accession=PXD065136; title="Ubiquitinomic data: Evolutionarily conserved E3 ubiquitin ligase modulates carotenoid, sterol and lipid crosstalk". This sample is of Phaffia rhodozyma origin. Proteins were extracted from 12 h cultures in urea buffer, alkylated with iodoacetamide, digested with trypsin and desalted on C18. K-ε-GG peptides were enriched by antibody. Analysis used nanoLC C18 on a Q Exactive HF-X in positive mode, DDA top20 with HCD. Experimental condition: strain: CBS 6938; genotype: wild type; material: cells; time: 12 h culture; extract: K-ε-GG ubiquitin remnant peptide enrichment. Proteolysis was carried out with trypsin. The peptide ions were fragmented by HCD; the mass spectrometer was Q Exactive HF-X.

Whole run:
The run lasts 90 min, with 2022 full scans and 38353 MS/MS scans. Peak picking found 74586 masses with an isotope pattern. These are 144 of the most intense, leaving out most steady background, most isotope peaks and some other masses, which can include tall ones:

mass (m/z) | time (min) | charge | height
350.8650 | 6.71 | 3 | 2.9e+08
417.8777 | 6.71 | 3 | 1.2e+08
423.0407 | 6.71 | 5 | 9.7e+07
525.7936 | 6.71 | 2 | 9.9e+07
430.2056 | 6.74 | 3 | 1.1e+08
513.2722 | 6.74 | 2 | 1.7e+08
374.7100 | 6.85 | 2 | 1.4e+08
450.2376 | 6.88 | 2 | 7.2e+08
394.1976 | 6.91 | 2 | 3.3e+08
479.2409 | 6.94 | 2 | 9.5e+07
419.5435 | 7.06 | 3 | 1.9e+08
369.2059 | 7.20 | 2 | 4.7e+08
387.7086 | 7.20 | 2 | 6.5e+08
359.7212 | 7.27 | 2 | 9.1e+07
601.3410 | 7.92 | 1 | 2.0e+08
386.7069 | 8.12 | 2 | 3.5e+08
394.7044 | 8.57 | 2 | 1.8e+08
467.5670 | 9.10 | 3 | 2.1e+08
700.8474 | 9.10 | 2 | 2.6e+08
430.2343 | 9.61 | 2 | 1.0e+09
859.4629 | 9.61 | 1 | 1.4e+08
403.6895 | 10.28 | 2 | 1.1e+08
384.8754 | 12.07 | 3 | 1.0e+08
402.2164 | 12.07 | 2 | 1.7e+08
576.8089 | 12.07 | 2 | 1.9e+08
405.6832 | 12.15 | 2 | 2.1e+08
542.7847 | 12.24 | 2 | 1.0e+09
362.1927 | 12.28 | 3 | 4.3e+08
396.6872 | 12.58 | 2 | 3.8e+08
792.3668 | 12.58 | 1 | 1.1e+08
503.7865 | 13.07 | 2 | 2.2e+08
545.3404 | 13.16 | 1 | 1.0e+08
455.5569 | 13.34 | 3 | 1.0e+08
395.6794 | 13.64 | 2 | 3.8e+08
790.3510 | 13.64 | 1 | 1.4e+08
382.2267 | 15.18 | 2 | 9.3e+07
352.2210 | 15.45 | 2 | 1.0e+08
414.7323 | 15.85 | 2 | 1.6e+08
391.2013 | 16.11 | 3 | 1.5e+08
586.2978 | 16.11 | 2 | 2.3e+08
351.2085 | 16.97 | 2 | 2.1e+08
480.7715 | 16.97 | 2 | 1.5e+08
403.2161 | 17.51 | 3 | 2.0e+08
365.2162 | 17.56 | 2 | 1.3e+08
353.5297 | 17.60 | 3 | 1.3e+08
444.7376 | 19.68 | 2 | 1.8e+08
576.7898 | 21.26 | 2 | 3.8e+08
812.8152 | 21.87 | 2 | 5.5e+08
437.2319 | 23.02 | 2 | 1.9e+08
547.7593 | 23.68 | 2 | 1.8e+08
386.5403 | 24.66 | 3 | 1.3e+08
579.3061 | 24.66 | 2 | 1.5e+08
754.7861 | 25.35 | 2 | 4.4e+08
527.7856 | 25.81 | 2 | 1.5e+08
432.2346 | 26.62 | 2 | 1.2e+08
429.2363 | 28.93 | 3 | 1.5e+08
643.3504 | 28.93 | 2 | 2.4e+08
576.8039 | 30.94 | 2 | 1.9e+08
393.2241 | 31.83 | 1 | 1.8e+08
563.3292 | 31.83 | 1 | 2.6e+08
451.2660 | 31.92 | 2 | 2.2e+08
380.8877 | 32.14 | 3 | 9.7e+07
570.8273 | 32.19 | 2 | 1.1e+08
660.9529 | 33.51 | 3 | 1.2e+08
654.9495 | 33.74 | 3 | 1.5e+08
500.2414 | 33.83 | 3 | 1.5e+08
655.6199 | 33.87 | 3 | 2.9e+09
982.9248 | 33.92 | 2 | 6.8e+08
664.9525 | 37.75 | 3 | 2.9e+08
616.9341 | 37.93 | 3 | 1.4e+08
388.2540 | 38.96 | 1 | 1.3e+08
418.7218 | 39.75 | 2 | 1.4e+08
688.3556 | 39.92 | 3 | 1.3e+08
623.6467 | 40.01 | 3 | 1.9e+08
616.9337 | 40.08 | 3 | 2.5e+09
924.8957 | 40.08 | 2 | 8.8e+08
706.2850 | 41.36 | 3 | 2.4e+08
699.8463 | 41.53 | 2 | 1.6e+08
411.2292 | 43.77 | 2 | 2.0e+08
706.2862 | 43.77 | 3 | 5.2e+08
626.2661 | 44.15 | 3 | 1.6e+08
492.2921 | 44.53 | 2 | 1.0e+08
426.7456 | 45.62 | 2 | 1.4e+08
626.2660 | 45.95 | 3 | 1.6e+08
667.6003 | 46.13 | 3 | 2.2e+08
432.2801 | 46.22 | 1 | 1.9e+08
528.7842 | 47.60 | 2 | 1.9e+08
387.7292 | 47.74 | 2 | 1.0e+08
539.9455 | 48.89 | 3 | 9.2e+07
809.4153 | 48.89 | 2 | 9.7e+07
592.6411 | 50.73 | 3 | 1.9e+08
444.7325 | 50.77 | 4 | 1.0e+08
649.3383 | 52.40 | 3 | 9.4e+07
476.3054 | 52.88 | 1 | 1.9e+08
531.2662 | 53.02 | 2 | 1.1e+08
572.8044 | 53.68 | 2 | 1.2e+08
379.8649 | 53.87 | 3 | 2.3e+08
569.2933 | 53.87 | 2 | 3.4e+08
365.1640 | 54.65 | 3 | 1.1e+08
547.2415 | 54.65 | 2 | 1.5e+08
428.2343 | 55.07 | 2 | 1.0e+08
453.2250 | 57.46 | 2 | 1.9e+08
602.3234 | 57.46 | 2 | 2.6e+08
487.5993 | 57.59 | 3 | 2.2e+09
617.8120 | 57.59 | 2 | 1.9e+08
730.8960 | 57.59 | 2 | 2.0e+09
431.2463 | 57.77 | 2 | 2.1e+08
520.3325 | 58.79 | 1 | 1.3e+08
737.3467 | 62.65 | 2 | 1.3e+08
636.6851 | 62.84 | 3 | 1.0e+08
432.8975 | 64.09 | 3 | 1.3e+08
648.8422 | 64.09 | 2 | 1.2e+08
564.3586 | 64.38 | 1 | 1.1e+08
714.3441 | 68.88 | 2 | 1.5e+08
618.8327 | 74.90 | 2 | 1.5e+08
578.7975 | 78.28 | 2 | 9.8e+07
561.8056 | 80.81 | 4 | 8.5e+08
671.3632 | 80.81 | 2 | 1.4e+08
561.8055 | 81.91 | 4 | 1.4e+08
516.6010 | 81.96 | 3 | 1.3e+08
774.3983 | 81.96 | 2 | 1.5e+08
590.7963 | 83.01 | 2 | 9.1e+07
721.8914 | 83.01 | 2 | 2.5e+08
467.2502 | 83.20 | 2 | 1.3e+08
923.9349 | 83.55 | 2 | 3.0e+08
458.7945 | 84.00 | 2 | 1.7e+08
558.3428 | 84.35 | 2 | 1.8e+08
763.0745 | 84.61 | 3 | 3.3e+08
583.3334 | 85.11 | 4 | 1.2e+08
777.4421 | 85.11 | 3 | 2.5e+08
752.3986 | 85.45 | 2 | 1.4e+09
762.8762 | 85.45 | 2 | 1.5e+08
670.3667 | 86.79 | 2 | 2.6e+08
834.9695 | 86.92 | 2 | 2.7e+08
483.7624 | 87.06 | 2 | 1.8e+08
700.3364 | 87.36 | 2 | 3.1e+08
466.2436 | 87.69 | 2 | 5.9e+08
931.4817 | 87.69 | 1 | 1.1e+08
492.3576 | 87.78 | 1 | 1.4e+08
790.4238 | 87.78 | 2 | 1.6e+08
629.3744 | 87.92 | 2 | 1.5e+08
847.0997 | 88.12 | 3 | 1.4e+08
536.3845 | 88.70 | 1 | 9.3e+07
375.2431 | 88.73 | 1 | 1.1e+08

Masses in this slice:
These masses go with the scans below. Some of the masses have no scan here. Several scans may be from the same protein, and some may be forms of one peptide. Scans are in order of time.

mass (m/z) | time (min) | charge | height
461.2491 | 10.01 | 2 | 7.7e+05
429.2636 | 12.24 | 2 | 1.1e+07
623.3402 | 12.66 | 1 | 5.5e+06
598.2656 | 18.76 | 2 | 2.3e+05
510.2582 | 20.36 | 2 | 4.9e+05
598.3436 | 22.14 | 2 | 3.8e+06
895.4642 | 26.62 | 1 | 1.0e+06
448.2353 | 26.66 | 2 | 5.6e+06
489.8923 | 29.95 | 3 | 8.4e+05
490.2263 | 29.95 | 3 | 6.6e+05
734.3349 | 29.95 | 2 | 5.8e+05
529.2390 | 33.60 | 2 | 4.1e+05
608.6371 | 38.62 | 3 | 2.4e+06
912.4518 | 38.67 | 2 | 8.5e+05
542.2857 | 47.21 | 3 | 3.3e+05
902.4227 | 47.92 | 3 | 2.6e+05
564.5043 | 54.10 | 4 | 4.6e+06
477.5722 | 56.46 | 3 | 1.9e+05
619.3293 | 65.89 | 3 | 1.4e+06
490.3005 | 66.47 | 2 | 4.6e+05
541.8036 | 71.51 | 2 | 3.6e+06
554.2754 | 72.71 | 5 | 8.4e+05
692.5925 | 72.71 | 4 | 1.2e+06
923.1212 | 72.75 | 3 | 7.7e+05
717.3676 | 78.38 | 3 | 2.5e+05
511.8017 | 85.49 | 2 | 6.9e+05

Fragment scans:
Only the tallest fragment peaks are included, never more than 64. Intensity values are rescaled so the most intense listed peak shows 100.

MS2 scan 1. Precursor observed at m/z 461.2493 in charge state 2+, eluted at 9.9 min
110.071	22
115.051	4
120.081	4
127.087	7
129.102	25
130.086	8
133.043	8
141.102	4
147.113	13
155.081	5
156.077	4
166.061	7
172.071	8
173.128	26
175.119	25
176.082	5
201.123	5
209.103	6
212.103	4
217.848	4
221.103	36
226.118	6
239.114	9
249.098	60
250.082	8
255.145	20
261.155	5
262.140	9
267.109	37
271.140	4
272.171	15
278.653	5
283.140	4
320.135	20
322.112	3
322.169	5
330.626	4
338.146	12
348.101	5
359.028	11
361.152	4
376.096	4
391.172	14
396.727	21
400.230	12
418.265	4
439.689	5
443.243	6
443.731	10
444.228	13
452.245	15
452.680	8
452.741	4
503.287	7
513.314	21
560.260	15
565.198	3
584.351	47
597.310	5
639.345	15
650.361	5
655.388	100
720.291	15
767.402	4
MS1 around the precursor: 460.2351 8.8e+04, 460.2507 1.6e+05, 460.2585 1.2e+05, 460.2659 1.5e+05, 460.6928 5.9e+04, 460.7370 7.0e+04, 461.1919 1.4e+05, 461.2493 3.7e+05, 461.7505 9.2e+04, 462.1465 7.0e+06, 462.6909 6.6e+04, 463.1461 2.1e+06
Possible sequences:
  EHAALQPR - 99%
Ion assignments: 110.071 = imm. H, 175.119 = y1, 209.103 = internal-HA, 226.118 = internal-QP, 239.114 = a2, 249.098 = b2-H2O, 255.145 = y2-NH3, 267.109 = b2, 272.171 = y2, 320.135 = b3-H2O, 338.146 = b3, 391.172 = b4-H2O, 396.727 = y7++, 400.230 = y3, 452.245 = parent-H2O++, 513.314 = y4, 584.351 = y5, 655.388 = y6

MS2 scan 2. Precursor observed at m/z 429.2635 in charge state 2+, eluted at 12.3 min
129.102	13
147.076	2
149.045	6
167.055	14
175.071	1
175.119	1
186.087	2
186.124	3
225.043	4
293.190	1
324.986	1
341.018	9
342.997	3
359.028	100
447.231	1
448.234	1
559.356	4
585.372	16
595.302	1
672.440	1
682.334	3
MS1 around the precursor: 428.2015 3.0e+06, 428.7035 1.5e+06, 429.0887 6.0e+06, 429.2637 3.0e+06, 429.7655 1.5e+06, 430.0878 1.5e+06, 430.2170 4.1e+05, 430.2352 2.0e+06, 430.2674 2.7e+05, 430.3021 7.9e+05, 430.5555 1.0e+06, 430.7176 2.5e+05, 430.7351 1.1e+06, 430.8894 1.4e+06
Possible sequences:
  SGKPIISR - 45%
  anything else - 55%
Ion assignments: 175.119 = y1, 293.190 = y5++, 585.372 = y5

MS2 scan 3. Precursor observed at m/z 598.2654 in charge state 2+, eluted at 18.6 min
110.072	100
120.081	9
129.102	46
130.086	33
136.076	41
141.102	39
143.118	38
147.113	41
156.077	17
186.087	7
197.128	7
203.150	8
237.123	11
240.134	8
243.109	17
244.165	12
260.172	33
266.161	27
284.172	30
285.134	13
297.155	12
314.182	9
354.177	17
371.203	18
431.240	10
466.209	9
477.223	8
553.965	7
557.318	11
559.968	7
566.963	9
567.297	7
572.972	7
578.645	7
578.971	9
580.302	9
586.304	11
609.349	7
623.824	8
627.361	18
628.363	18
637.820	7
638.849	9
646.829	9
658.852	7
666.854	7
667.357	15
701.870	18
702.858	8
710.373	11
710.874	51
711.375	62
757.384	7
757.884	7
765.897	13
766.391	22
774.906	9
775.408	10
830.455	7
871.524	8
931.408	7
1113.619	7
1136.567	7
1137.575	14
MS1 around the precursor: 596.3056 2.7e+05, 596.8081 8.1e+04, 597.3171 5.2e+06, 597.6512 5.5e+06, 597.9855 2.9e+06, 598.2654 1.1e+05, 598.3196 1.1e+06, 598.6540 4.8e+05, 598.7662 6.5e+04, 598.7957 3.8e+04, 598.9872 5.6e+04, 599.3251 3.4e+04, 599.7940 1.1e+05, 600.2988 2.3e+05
Possible sequences: no peptide assigned

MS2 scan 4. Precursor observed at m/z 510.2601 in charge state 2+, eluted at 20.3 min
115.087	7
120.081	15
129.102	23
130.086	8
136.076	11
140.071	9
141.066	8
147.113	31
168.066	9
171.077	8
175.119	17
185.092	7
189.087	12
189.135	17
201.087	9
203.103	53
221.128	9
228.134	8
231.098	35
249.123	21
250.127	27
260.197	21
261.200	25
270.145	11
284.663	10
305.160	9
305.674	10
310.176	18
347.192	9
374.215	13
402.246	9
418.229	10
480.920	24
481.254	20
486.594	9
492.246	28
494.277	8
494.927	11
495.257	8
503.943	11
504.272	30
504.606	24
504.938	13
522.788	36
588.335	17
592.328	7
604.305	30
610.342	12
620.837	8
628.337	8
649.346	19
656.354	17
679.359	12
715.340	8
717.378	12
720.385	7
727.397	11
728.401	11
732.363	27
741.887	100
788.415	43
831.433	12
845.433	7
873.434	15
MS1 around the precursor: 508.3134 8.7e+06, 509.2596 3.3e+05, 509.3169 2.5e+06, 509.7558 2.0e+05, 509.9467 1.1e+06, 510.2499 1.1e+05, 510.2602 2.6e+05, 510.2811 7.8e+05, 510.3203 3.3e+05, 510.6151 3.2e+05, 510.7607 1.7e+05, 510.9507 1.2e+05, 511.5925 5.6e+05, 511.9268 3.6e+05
Possible sequences:
  STVQSDLNR - 90%
Ion assignments: 171.077 = b2-H2O, 175.119 = y1, 189.087 = b2, 270.145 = b3-H2O, 402.246 = y3, 604.305 = y5, 715.340 = y6-NH3, 732.363 = y6, 831.433 = y7

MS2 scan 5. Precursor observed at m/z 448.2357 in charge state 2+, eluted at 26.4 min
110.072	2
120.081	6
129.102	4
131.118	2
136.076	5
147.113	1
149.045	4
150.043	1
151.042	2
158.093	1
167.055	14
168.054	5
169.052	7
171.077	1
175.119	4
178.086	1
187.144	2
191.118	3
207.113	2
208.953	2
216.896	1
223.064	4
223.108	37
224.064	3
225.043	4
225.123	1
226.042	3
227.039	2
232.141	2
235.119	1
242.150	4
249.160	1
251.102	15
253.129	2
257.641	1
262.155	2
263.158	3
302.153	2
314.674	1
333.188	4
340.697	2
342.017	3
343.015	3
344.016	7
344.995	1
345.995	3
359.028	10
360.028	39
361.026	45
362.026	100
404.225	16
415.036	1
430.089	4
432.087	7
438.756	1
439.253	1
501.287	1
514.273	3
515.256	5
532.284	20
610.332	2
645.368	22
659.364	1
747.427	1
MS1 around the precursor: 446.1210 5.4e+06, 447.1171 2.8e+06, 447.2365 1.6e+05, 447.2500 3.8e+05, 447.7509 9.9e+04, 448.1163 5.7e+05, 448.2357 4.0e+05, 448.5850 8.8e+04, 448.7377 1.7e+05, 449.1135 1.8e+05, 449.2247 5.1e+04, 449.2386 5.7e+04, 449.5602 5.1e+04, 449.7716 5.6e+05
Possible sequences:
  SYLQATGR - 99%
Ion assignments: 136.076 = imm. Y, 158.093 = y1-NH3, 175.119 = y1, 223.108 = a2, 232.141 = y2, 251.102 = b2, 257.641 = y5-H2O++, 314.674 = y6-NH3++, 333.188 = y3, 404.225 = y4, 514.273 = y5-H2O, 515.256 = y5-NH3, 532.284 = y5, 645.368 = y6

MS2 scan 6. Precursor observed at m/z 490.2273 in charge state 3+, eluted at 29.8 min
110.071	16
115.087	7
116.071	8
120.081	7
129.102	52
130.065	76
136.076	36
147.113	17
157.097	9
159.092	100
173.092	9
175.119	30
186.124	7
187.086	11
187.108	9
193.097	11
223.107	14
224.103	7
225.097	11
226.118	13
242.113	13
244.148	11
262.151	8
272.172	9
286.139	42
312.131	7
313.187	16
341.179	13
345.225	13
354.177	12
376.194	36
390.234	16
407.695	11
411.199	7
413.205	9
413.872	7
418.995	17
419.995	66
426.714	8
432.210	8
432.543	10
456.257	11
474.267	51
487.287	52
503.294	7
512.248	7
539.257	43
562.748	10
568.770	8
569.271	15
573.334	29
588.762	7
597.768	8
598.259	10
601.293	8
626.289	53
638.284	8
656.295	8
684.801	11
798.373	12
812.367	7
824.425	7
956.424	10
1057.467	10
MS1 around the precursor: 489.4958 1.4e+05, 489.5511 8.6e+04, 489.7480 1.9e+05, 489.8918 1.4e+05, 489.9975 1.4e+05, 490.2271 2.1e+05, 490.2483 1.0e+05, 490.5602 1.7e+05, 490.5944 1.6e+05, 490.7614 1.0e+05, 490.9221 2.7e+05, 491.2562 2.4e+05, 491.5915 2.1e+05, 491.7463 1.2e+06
Possible sequences:
  VSSHTGSWSYNSR as its M+1 isotope - 99%
Ion assignments: 110.071 = imm. H, 136.076 = imm. Y, 159.092 = imm. W, 175.119 = y1, 187.108 = b2, 262.151 = y2, 312.131 = internal-SSH, 376.194 = y3, 411.199 = b4, 512.248 = b5, 539.257 = y4, 569.271 = b6, 588.762 = y10-H2O++, 597.768 = y10++, 626.289 = y5, 638.284 = b7-H2O, 656.295 = b7, 684.801 = y12++, 812.367 = y6, 956.424 = y8, 1057.467 = y9

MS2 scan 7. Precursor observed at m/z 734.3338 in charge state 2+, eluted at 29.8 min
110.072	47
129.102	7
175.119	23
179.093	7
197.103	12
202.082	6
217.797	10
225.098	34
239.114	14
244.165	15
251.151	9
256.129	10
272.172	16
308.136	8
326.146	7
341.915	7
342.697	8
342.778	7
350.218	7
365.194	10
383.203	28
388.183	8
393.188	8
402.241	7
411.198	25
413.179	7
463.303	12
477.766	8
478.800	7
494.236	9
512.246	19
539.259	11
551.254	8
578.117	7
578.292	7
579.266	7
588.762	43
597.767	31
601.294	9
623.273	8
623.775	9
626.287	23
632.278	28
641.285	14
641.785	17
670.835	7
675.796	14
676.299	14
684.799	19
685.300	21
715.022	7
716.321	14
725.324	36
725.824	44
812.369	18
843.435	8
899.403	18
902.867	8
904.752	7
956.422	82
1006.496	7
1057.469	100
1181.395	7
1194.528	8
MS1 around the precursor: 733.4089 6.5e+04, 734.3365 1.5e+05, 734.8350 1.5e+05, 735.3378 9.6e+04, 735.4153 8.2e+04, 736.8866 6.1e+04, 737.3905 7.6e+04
Possible sequences:
  VSSHTGSWSYNSR - 99%
Ion assignments: 110.072 = imm. H, 175.119 = y1, 197.103 = internal-SH-CO, 202.082 = internal-NS, 225.098 = internal-SH, 239.114 = internal-HT, 256.129 = b3-H2O, 308.136 = internal-SHT-H2O, 326.146 = internal-SHT, 383.203 = a4, 393.188 = b4-H2O, 411.198 = b4, 413.179 = internal-SSHT, 494.236 = b5-H2O, 512.246 = b5, 539.259 = y4, 551.254 = b6-H2O, 588.762 = y10-H2O++, 597.767 = y10++, 626.287 = y5, 632.278 = y11-H2O++, 641.285 = y11++, 641.785 = y11++ M+1, 675.796 = y12-H2O++, 676.299 = y12-H2O++ M+1, 684.799 = y12++, 685.300 = y12++ M+1, 725.324 = parent-H2O++, 725.824 = parent-NH3++, 812.369 = y6, 899.403 = y7, 956.422 = y8, 1057.469 = y9, 1194.528 = y10

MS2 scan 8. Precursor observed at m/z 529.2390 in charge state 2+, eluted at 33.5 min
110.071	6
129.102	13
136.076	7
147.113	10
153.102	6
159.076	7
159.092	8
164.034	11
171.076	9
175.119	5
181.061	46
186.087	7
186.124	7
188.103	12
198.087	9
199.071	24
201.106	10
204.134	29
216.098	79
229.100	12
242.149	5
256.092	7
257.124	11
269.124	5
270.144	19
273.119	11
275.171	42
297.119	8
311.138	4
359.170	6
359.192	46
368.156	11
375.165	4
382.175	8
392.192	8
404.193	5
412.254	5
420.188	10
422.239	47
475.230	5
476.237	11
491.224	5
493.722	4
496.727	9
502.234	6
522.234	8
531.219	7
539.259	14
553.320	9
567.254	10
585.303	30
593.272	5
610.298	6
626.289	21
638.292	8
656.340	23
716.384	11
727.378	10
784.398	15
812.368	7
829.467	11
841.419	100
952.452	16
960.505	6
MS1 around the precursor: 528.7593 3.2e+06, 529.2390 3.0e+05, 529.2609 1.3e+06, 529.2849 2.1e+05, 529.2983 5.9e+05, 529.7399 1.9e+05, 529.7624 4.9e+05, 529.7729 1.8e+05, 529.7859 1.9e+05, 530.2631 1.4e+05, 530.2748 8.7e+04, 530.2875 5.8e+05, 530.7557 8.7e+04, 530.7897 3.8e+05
Against scan 7, the neutral mass is about 410.19 Da lighter. Recurring here: scan 7's y1, y4, y5 and y6.
Possible sequences:
  TGSWSYNSR - 90%
Ion assignments: 136.076 = imm. Y, 159.076 = b2, 159.092 = imm. W, 175.119 = y1, 359.170 = y3-NH3, 522.234 = y4-NH3, 539.259 = y4, 626.289 = y5, 812.368 = y6

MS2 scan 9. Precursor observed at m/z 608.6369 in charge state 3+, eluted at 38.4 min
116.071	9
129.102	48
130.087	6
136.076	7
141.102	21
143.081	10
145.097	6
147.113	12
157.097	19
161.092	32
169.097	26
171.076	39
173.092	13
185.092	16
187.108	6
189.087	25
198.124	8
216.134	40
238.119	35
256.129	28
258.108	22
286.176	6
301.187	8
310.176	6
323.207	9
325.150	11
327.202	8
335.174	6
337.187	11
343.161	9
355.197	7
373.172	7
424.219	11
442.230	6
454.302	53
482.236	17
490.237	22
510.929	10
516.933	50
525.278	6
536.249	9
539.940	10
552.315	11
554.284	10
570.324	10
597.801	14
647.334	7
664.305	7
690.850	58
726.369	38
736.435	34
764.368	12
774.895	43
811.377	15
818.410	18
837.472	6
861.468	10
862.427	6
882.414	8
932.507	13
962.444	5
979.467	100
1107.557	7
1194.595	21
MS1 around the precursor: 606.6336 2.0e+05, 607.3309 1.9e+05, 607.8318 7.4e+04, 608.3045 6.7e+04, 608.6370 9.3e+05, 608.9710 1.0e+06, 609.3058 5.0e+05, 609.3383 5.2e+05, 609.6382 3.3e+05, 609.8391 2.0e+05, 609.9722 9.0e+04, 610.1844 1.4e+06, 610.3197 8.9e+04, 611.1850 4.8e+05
Possible sequences:
  TSSPASVSKPAFQNSGMK - 99%
Ion assignments: 129.102 = y1-H2O, 130.087 = y1-NH3, 141.102 = internal-PA-CO, 147.113 = y1, 157.097 = internal-SP-CO, 161.092 = a2, 169.097 = internal-PA, 171.076 = b2-H2O, 185.092 = internal-SP, 187.108 = internal-SV, 189.087 = b2, 198.124 = internal-SK-H2O, 216.134 = internal-SK, 238.119 = internal-SPA-H2O, 256.129 = internal-SPA, 258.108 = b3-H2O, 335.174 = y3, 343.161 = internal-SSPA, 355.197 = internal-PASV, 373.172 = b4, 442.230 = internal-PASVS, 490.237 = y9++, 516.933 = y15+++, 536.249 = y5, 554.284 = y10++, 570.324 = internal-PASVSK, 597.801 = y11++, 647.334 = y12++, 664.305 = y6, 690.850 = y13++, 726.369 = y14++, 774.895 = y15++, 811.377 = y7, 818.410 = y16++, 882.414 = y8, 962.444 = y9-NH3, 979.467 = y9, 1107.557 = y10, 1194.595 = y11
Another precursor seems to contribute: TAIATTAISSPGK, 2+, precursor 609.34. Ions: 173.092 = b2, 286.176 = b3, 301.187 = y3, 861.468 = y9, 932.507 = y10

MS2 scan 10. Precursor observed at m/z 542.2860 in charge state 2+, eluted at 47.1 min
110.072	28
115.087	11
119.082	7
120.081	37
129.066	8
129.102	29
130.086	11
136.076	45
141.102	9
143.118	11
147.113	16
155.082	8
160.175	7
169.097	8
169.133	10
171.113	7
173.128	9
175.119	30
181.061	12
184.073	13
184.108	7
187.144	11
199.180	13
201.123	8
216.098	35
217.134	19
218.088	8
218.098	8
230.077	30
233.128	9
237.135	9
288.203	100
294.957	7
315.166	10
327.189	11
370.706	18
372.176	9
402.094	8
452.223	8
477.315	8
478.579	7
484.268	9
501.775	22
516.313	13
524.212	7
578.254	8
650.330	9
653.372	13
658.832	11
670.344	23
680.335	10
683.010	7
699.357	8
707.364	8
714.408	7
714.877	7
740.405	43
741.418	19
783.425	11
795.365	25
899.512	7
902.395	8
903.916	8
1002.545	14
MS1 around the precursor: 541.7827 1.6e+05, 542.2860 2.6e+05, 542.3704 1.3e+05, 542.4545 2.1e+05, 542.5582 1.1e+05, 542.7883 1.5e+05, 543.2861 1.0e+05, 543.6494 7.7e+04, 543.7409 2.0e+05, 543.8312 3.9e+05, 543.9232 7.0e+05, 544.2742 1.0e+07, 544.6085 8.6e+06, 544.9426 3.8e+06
Possible sequences:
  DGGISHLDLR as its M+1 isotope - 99%
Ion assignments: 110.072 = imm. H, 175.119 = y1, 230.077 = b3, 288.203 = y2, 315.166 = internal-GGIS, 327.189 = y5++, 370.706 = y6++, 484.268 = y9++, 516.313 = y4, 653.372 = y5, 680.335 = b7, 740.405 = y6, 795.365 = b8

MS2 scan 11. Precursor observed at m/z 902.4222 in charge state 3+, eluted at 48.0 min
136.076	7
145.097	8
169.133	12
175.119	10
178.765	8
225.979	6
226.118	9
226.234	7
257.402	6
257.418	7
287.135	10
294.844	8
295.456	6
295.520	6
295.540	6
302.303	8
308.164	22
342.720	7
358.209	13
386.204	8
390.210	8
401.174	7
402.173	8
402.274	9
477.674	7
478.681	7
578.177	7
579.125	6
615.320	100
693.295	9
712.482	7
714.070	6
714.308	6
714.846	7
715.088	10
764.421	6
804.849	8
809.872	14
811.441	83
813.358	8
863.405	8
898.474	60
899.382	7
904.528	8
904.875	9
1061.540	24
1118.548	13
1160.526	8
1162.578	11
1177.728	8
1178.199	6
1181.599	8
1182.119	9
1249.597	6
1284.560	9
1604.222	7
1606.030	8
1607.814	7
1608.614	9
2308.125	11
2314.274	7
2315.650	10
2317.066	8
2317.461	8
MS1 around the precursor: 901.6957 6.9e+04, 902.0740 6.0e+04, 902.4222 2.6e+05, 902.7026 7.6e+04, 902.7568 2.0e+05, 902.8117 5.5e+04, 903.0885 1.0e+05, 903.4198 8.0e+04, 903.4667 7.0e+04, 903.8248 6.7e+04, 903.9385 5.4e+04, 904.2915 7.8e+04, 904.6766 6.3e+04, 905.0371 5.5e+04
Possible sequences:
  ATGGVNGGGHSGGFGAGGGSTYSPVPQQSR as its M+1 isotope - 90%
Ion assignments: 136.076 = imm. Y, 145.097 = a2, 175.119 = y1, 226.118 = internal-PQ, 287.135 = b4, 308.164 = y5++, 358.209 = a5, 386.204 = b5, 390.210 = y3, 615.320 = y5, 811.441 = y7, 813.358 = b21-H2O++, 898.474 = y8, 1061.540 = y9, 1162.578 = y10, 1284.560 = b16

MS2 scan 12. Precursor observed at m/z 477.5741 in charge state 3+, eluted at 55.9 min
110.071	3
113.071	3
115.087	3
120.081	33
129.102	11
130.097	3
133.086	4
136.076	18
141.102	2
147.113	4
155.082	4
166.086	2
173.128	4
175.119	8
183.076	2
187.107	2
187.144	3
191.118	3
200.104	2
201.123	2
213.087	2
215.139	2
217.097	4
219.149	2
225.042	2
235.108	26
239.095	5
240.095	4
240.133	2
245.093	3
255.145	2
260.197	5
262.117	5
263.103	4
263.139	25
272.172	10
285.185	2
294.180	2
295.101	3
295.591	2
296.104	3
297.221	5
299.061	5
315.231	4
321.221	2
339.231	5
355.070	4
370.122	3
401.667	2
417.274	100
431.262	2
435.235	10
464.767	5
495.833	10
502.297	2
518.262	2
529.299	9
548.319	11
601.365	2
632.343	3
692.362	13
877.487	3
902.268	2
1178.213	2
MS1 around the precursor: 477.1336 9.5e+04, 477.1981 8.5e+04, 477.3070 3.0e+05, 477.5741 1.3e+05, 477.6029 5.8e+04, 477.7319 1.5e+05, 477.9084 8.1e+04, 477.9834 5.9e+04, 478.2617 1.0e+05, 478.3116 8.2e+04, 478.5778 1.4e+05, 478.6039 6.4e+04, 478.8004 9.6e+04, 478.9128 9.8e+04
Possible sequences:
  FNYESK[+114.0429]IYPR - 99%
Ion assignments: 120.081 = imm. F, 136.076 = imm. Y, 175.119 = y1, 245.093 = b2-NH3, 255.145 = y2-NH3, 262.117 = b2, 272.172 = y2, 435.235 = y3, 548.319 = y4, 877.487 = y6

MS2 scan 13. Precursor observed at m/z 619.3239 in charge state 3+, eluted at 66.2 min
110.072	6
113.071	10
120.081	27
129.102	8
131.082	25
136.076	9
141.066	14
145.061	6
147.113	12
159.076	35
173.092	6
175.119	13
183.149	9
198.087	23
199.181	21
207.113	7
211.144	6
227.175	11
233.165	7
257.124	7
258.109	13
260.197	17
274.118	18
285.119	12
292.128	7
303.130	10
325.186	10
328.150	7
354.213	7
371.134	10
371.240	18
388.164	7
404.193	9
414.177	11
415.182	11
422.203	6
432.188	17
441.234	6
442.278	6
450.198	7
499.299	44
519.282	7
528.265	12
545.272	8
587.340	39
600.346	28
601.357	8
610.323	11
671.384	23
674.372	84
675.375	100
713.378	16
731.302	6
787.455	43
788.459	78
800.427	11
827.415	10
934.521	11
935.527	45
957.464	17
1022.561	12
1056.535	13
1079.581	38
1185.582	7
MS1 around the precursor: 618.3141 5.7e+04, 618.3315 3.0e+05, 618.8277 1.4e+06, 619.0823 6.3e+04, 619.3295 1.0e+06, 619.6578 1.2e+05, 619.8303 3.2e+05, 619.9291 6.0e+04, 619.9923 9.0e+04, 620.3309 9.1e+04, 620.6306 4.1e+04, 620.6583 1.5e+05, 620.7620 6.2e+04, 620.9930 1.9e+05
Possible sequences:
  ILYSHLDDVEATGAPVR - 99%
Ion assignments: 110.072 = imm. H, 136.076 = imm. Y, 175.119 = y1, 199.181 = a2, 227.175 = b2, 325.186 = internal-GAPV, 354.213 = y3-NH3, 371.240 = y3, 388.164 = internal-YSH, 415.182 = internal-DVEA, 442.278 = y4, 499.299 = y5, 600.346 = y6, 671.384 = y7, 800.427 = y8, 957.464 = b8, 1056.535 = b9, 1185.582 = b10
Another precursor seems to contribute: GTGSFISPTELK, 2+, precursor 618.83. Ions: 147.113 = y1, 159.076 = b2, 260.197 = y2, 303.130 = b4, 450.198 = b5, 587.340 = y5, 674.372 = y6, 787.455 = y7, 934.521 = y8

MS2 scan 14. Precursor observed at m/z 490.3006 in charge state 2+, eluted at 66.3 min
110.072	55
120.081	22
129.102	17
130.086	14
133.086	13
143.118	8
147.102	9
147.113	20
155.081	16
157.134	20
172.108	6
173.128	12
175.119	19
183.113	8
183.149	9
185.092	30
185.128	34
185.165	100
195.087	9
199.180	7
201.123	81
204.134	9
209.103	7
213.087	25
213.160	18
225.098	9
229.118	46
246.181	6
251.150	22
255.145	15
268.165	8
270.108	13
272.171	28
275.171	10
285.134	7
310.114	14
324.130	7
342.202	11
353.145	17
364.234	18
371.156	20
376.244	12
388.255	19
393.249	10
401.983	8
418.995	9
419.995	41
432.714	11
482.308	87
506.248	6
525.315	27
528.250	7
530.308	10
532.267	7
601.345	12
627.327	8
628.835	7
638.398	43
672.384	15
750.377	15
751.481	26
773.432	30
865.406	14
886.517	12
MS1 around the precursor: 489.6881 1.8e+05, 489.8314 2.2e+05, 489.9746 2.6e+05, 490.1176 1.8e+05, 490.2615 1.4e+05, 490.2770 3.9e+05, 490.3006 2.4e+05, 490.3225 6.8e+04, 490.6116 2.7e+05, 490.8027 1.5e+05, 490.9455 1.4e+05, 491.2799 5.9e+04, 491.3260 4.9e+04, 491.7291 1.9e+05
Possible sequences:
  DLILHLAGK - 99%
Ion assignments: 110.072 = imm. H, 129.102 = y1-H2O, 130.086 = y1-NH3, 147.113 = y1, 201.123 = a2, 204.134 = y2, 229.118 = b2, 275.171 = y3, 342.202 = b3, 364.234 = internal-ILH, 376.244 = y7++, 388.255 = y4, 525.315 = y5, 638.398 = y6, 751.481 = y7
Another precursor seems to contribute: VIPDGTITAAHFVK, 3+, precursor 490.28. Ions: 213.160 = b2, 246.181 = y2, 393.249 = y3, 530.308 = y4, 601.345 = y5, 672.384 = y6, 773.432 = y7, 886.517 = y8

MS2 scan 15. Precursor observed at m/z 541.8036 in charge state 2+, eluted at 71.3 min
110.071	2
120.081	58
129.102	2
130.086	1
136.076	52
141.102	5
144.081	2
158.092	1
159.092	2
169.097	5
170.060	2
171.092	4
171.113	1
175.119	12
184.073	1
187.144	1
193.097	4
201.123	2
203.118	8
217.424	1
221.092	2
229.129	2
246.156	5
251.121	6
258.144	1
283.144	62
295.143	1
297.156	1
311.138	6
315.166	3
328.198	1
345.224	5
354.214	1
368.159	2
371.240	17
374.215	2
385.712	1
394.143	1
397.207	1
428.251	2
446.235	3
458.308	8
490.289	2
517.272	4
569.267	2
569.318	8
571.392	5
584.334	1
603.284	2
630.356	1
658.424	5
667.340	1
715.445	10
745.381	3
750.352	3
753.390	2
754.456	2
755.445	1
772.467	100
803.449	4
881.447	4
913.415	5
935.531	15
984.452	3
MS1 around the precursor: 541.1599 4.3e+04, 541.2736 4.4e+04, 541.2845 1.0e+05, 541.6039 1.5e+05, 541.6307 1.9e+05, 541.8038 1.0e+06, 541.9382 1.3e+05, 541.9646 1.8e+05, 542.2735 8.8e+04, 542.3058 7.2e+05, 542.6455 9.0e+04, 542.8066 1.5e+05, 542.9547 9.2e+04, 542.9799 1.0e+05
Possible sequences:
  FYGGSLIVAR - 99%
Ion assignments: 120.081 = imm. F, 136.076 = imm. Y, 158.092 = y1-NH3, 171.113 = internal-VA, 175.119 = y1, 193.097 = internal-YG-CO, 201.123 = internal-SL, 221.092 = internal-YG, 229.129 = y2-NH3, 246.156 = y2, 258.144 = internal-GSL, 283.144 = a2, 311.138 = b2, 315.166 = internal-GGSL, 328.198 = y3-NH3, 345.224 = y3, 368.159 = b3, 458.308 = y4, 571.392 = y5, 658.424 = y6, 715.445 = y7, 754.456 = y8-H2O, 755.445 = y8-NH3, 772.467 = y8, 935.531 = y9

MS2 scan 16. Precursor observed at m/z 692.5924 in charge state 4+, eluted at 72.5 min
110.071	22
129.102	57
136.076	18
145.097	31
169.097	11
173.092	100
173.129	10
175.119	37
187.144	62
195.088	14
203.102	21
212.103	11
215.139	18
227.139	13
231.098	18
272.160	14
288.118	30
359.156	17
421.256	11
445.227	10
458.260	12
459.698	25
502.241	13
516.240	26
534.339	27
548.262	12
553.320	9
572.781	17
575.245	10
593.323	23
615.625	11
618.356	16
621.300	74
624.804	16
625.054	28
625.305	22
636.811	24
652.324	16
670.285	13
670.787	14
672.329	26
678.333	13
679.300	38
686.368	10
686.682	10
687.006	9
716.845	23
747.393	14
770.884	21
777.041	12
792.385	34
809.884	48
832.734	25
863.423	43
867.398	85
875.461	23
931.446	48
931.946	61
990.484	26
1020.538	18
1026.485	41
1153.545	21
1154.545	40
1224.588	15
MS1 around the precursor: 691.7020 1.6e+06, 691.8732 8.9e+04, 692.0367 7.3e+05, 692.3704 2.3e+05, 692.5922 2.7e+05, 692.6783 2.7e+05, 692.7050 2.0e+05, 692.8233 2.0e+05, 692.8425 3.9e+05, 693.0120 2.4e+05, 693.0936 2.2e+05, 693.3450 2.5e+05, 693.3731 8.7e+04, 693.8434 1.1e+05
Possible sequences:
  TAVPASIHC[+57.0215]DHLIQAYDGAESDLKR - 90%
Ion assignments: 110.071 = imm. H, 136.076 = imm. Y, 145.097 = a2, 173.092 = b2, 175.119 = y1, 272.160 = b3, 618.356 = y5, 624.804 = y22++++, 625.054 = y22++++ M+1, 625.305 = y22++++ M+2, 747.393 = y6, 832.734 = y22+++, 875.461 = y8, 990.484 = y9, 1153.545 = y10, 1224.588 = y11
Another precursor seems to contribute: TEGAYAIMNQMR, 2+, precursor 692.82. Ions: 231.098 = b2, 288.118 = b3, 359.156 = b4, 548.262 = y4, 679.300 = y5, 792.385 = y6, 863.423 = y7, 1026.485 = y8, 1154.545 = y10

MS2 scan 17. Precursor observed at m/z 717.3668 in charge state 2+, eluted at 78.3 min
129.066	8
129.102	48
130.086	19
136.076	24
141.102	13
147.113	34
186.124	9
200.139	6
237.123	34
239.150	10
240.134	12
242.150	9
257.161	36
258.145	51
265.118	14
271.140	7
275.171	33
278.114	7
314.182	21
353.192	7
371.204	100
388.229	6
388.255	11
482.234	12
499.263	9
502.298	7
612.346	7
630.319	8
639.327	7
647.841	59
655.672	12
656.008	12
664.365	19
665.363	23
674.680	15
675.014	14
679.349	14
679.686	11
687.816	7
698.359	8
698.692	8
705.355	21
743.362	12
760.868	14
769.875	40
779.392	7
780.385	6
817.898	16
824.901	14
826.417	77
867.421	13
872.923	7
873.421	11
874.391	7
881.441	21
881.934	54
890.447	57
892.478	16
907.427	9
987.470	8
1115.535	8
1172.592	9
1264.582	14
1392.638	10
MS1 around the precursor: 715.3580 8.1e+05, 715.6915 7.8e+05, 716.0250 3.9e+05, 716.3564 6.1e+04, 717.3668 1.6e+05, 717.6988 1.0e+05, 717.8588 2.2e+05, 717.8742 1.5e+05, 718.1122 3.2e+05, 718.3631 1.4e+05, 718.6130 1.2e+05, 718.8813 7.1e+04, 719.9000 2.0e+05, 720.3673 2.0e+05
Possible sequences: not identified

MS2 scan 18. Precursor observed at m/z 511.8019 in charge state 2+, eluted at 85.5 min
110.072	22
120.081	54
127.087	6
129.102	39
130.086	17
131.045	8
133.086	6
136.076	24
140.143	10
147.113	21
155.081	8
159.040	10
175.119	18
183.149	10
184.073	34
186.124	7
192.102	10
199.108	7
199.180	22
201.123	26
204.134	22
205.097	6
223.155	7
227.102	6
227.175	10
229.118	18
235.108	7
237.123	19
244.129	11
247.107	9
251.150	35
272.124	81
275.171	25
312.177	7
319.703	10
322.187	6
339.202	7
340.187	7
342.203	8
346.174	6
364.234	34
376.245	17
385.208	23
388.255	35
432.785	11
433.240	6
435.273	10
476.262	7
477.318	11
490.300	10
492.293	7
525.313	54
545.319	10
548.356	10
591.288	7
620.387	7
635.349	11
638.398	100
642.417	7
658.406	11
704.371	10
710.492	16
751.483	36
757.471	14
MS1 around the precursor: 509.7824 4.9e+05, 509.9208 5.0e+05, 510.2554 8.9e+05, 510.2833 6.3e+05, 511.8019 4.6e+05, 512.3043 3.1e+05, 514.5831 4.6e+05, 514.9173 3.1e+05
Relative to scan 14, this peptide measures about 43.00 Da heavier. Recurring here: that scan's y1, y2, y3, y4, y5, y6, y7 and y7++. Shifted by that mass: that scan's b2 to 272.124, b3 to 385.208.
Possible sequences:
  [+43.0058]-DLILHLAGK - 85%
  anything else - 15%
Ion assignments: 110.072 = imm. H, 129.102 = y1-H2O, 130.086 = y1-NH3, 131.045 = a1, 147.113 = y1, 159.040 = b1, 186.124 = y2-H2O, 199.180 = internal-LI-CO, 204.134 = y2, 223.155 = internal-LH-CO, 227.175 = internal-LI, 244.129 = a2, 251.150 = internal-LH, 272.124 = b2, 275.171 = y3, 319.703 = y6++, 322.187 = internal-HLA, 364.234 = internal-ILH, 376.245 = y7++, 385.208 = b3, 388.255 = y4, 432.785 = y8++, 435.273 = internal-LHLA, 477.318 = internal-LILH, 525.313 = y5, 635.349 = b5, 638.398 = y6, 751.483 = y7

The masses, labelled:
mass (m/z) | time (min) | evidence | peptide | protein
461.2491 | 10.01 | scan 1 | EHAALQPR | Aconitate hydratase, mitochondrial (A0A0F7STB4)
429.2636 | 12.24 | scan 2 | SGKPIISR (only a guess) | Coatomer subunit delta (A0A0F7SJT5), if the peptide is right
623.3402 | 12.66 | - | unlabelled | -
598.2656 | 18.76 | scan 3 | unlabelled | -
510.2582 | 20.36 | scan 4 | STVQSDLNR | non-specific serine/threonine protein kinase (A0A0F7SKM6)
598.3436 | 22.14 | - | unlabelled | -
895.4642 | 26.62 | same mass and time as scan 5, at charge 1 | SYLQATGR | Aconitate hydratase, mitochondrial (A0A0F7STB4)
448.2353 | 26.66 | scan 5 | SYLQATGR | Aconitate hydratase, mitochondrial (A0A0F7STB4)
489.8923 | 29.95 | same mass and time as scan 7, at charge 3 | VSSHTGSWSYNSR | Coatomer subunit delta (A0A0F7SJT5)
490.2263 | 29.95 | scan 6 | VSSHTGSWSYNSR as its M+1 isotope | Coatomer subunit delta (A0A0F7SJT5)
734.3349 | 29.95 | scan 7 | VSSHTGSWSYNSR | Coatomer subunit delta (A0A0F7SJT5)
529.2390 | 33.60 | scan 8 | TGSWSYNSR | Coatomer subunit delta (A0A0F7SJT5)
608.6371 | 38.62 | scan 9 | TSSPASVSKPAFQNSGMK | Coatomer subunit delta (A0A0F7SJT5)
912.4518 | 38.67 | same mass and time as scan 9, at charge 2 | TSSPASVSKPAFQNSGMK | Coatomer subunit delta (A0A0F7SJT5)
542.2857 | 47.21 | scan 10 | DGGISHLDLR as its M+1 isotope | Coatomer subunit delta (A0A0F7SJT5)
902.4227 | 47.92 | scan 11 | ATGGVNGGGHSGGFGAGGGSTYSPVPQQSR as its M+1 isotope | Coatomer subunit delta (A0A0F7SJT5)
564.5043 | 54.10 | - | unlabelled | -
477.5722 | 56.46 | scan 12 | FNYESK[+114.0429]IYPR | non-specific serine/threonine protein kinase (A0A0F7SKM6)
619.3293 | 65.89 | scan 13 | ILYSHLDDVEATGAPVR | Aconitate hydratase, mitochondrial (A0A0F7STB4)
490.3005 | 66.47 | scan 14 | DLILHLAGK | Aconitate hydratase, mitochondrial (A0A0F7STB4)
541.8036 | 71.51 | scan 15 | FYGGSLIVAR | Aconitate hydratase, mitochondrial (A0A0F7STB4)
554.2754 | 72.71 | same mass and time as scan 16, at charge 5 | TAVPASIHC[+57.0215]DHLIQAYDGAESDLKR | Aconitate hydratase, mitochondrial (A0A0F7STB4)
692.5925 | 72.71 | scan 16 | TAVPASIHC[+57.0215]DHLIQAYDGAESDLKR | Aconitate hydratase, mitochondrial (A0A0F7STB4)
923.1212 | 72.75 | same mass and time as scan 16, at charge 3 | TAVPASIHC[+57.0215]DHLIQAYDGAESDLKR | Aconitate hydratase, mitochondrial (A0A0F7STB4)
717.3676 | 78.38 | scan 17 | unlabelled | -
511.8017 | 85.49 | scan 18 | [+43.0058]-DLILHLAGK | Aconitate hydratase, mitochondrial (A0A0F7STB4)

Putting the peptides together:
- Scans 1, 5, 13, 14, 15, 16 and 18: 6 peptides of Aconitate hydratase, mitochondrial (A0A0F7STB4, Phaffia rhodozyma). These scans cover residues 67-83, 117-141, 245-253, 304-311 and 675-692 of its 789 residues.
- Scans 4 and 12: 2 peptides of non-specific serine/threonine protein kinase (A0A0F7SKM6, Phaffia rhodozyma). These scans cover residues 91-100 and 263-271 of its 317 residues.
- Scans 6, 7, 8, 9, 10 and 11: 5 peptides of Coatomer subunit delta (A0A0F7SJT5, Phaffia rhodozyma). These scans cover residues 180-209, 218-235, 305-314 and 443-455 of its 535 residues. Scan 2 may belong here too.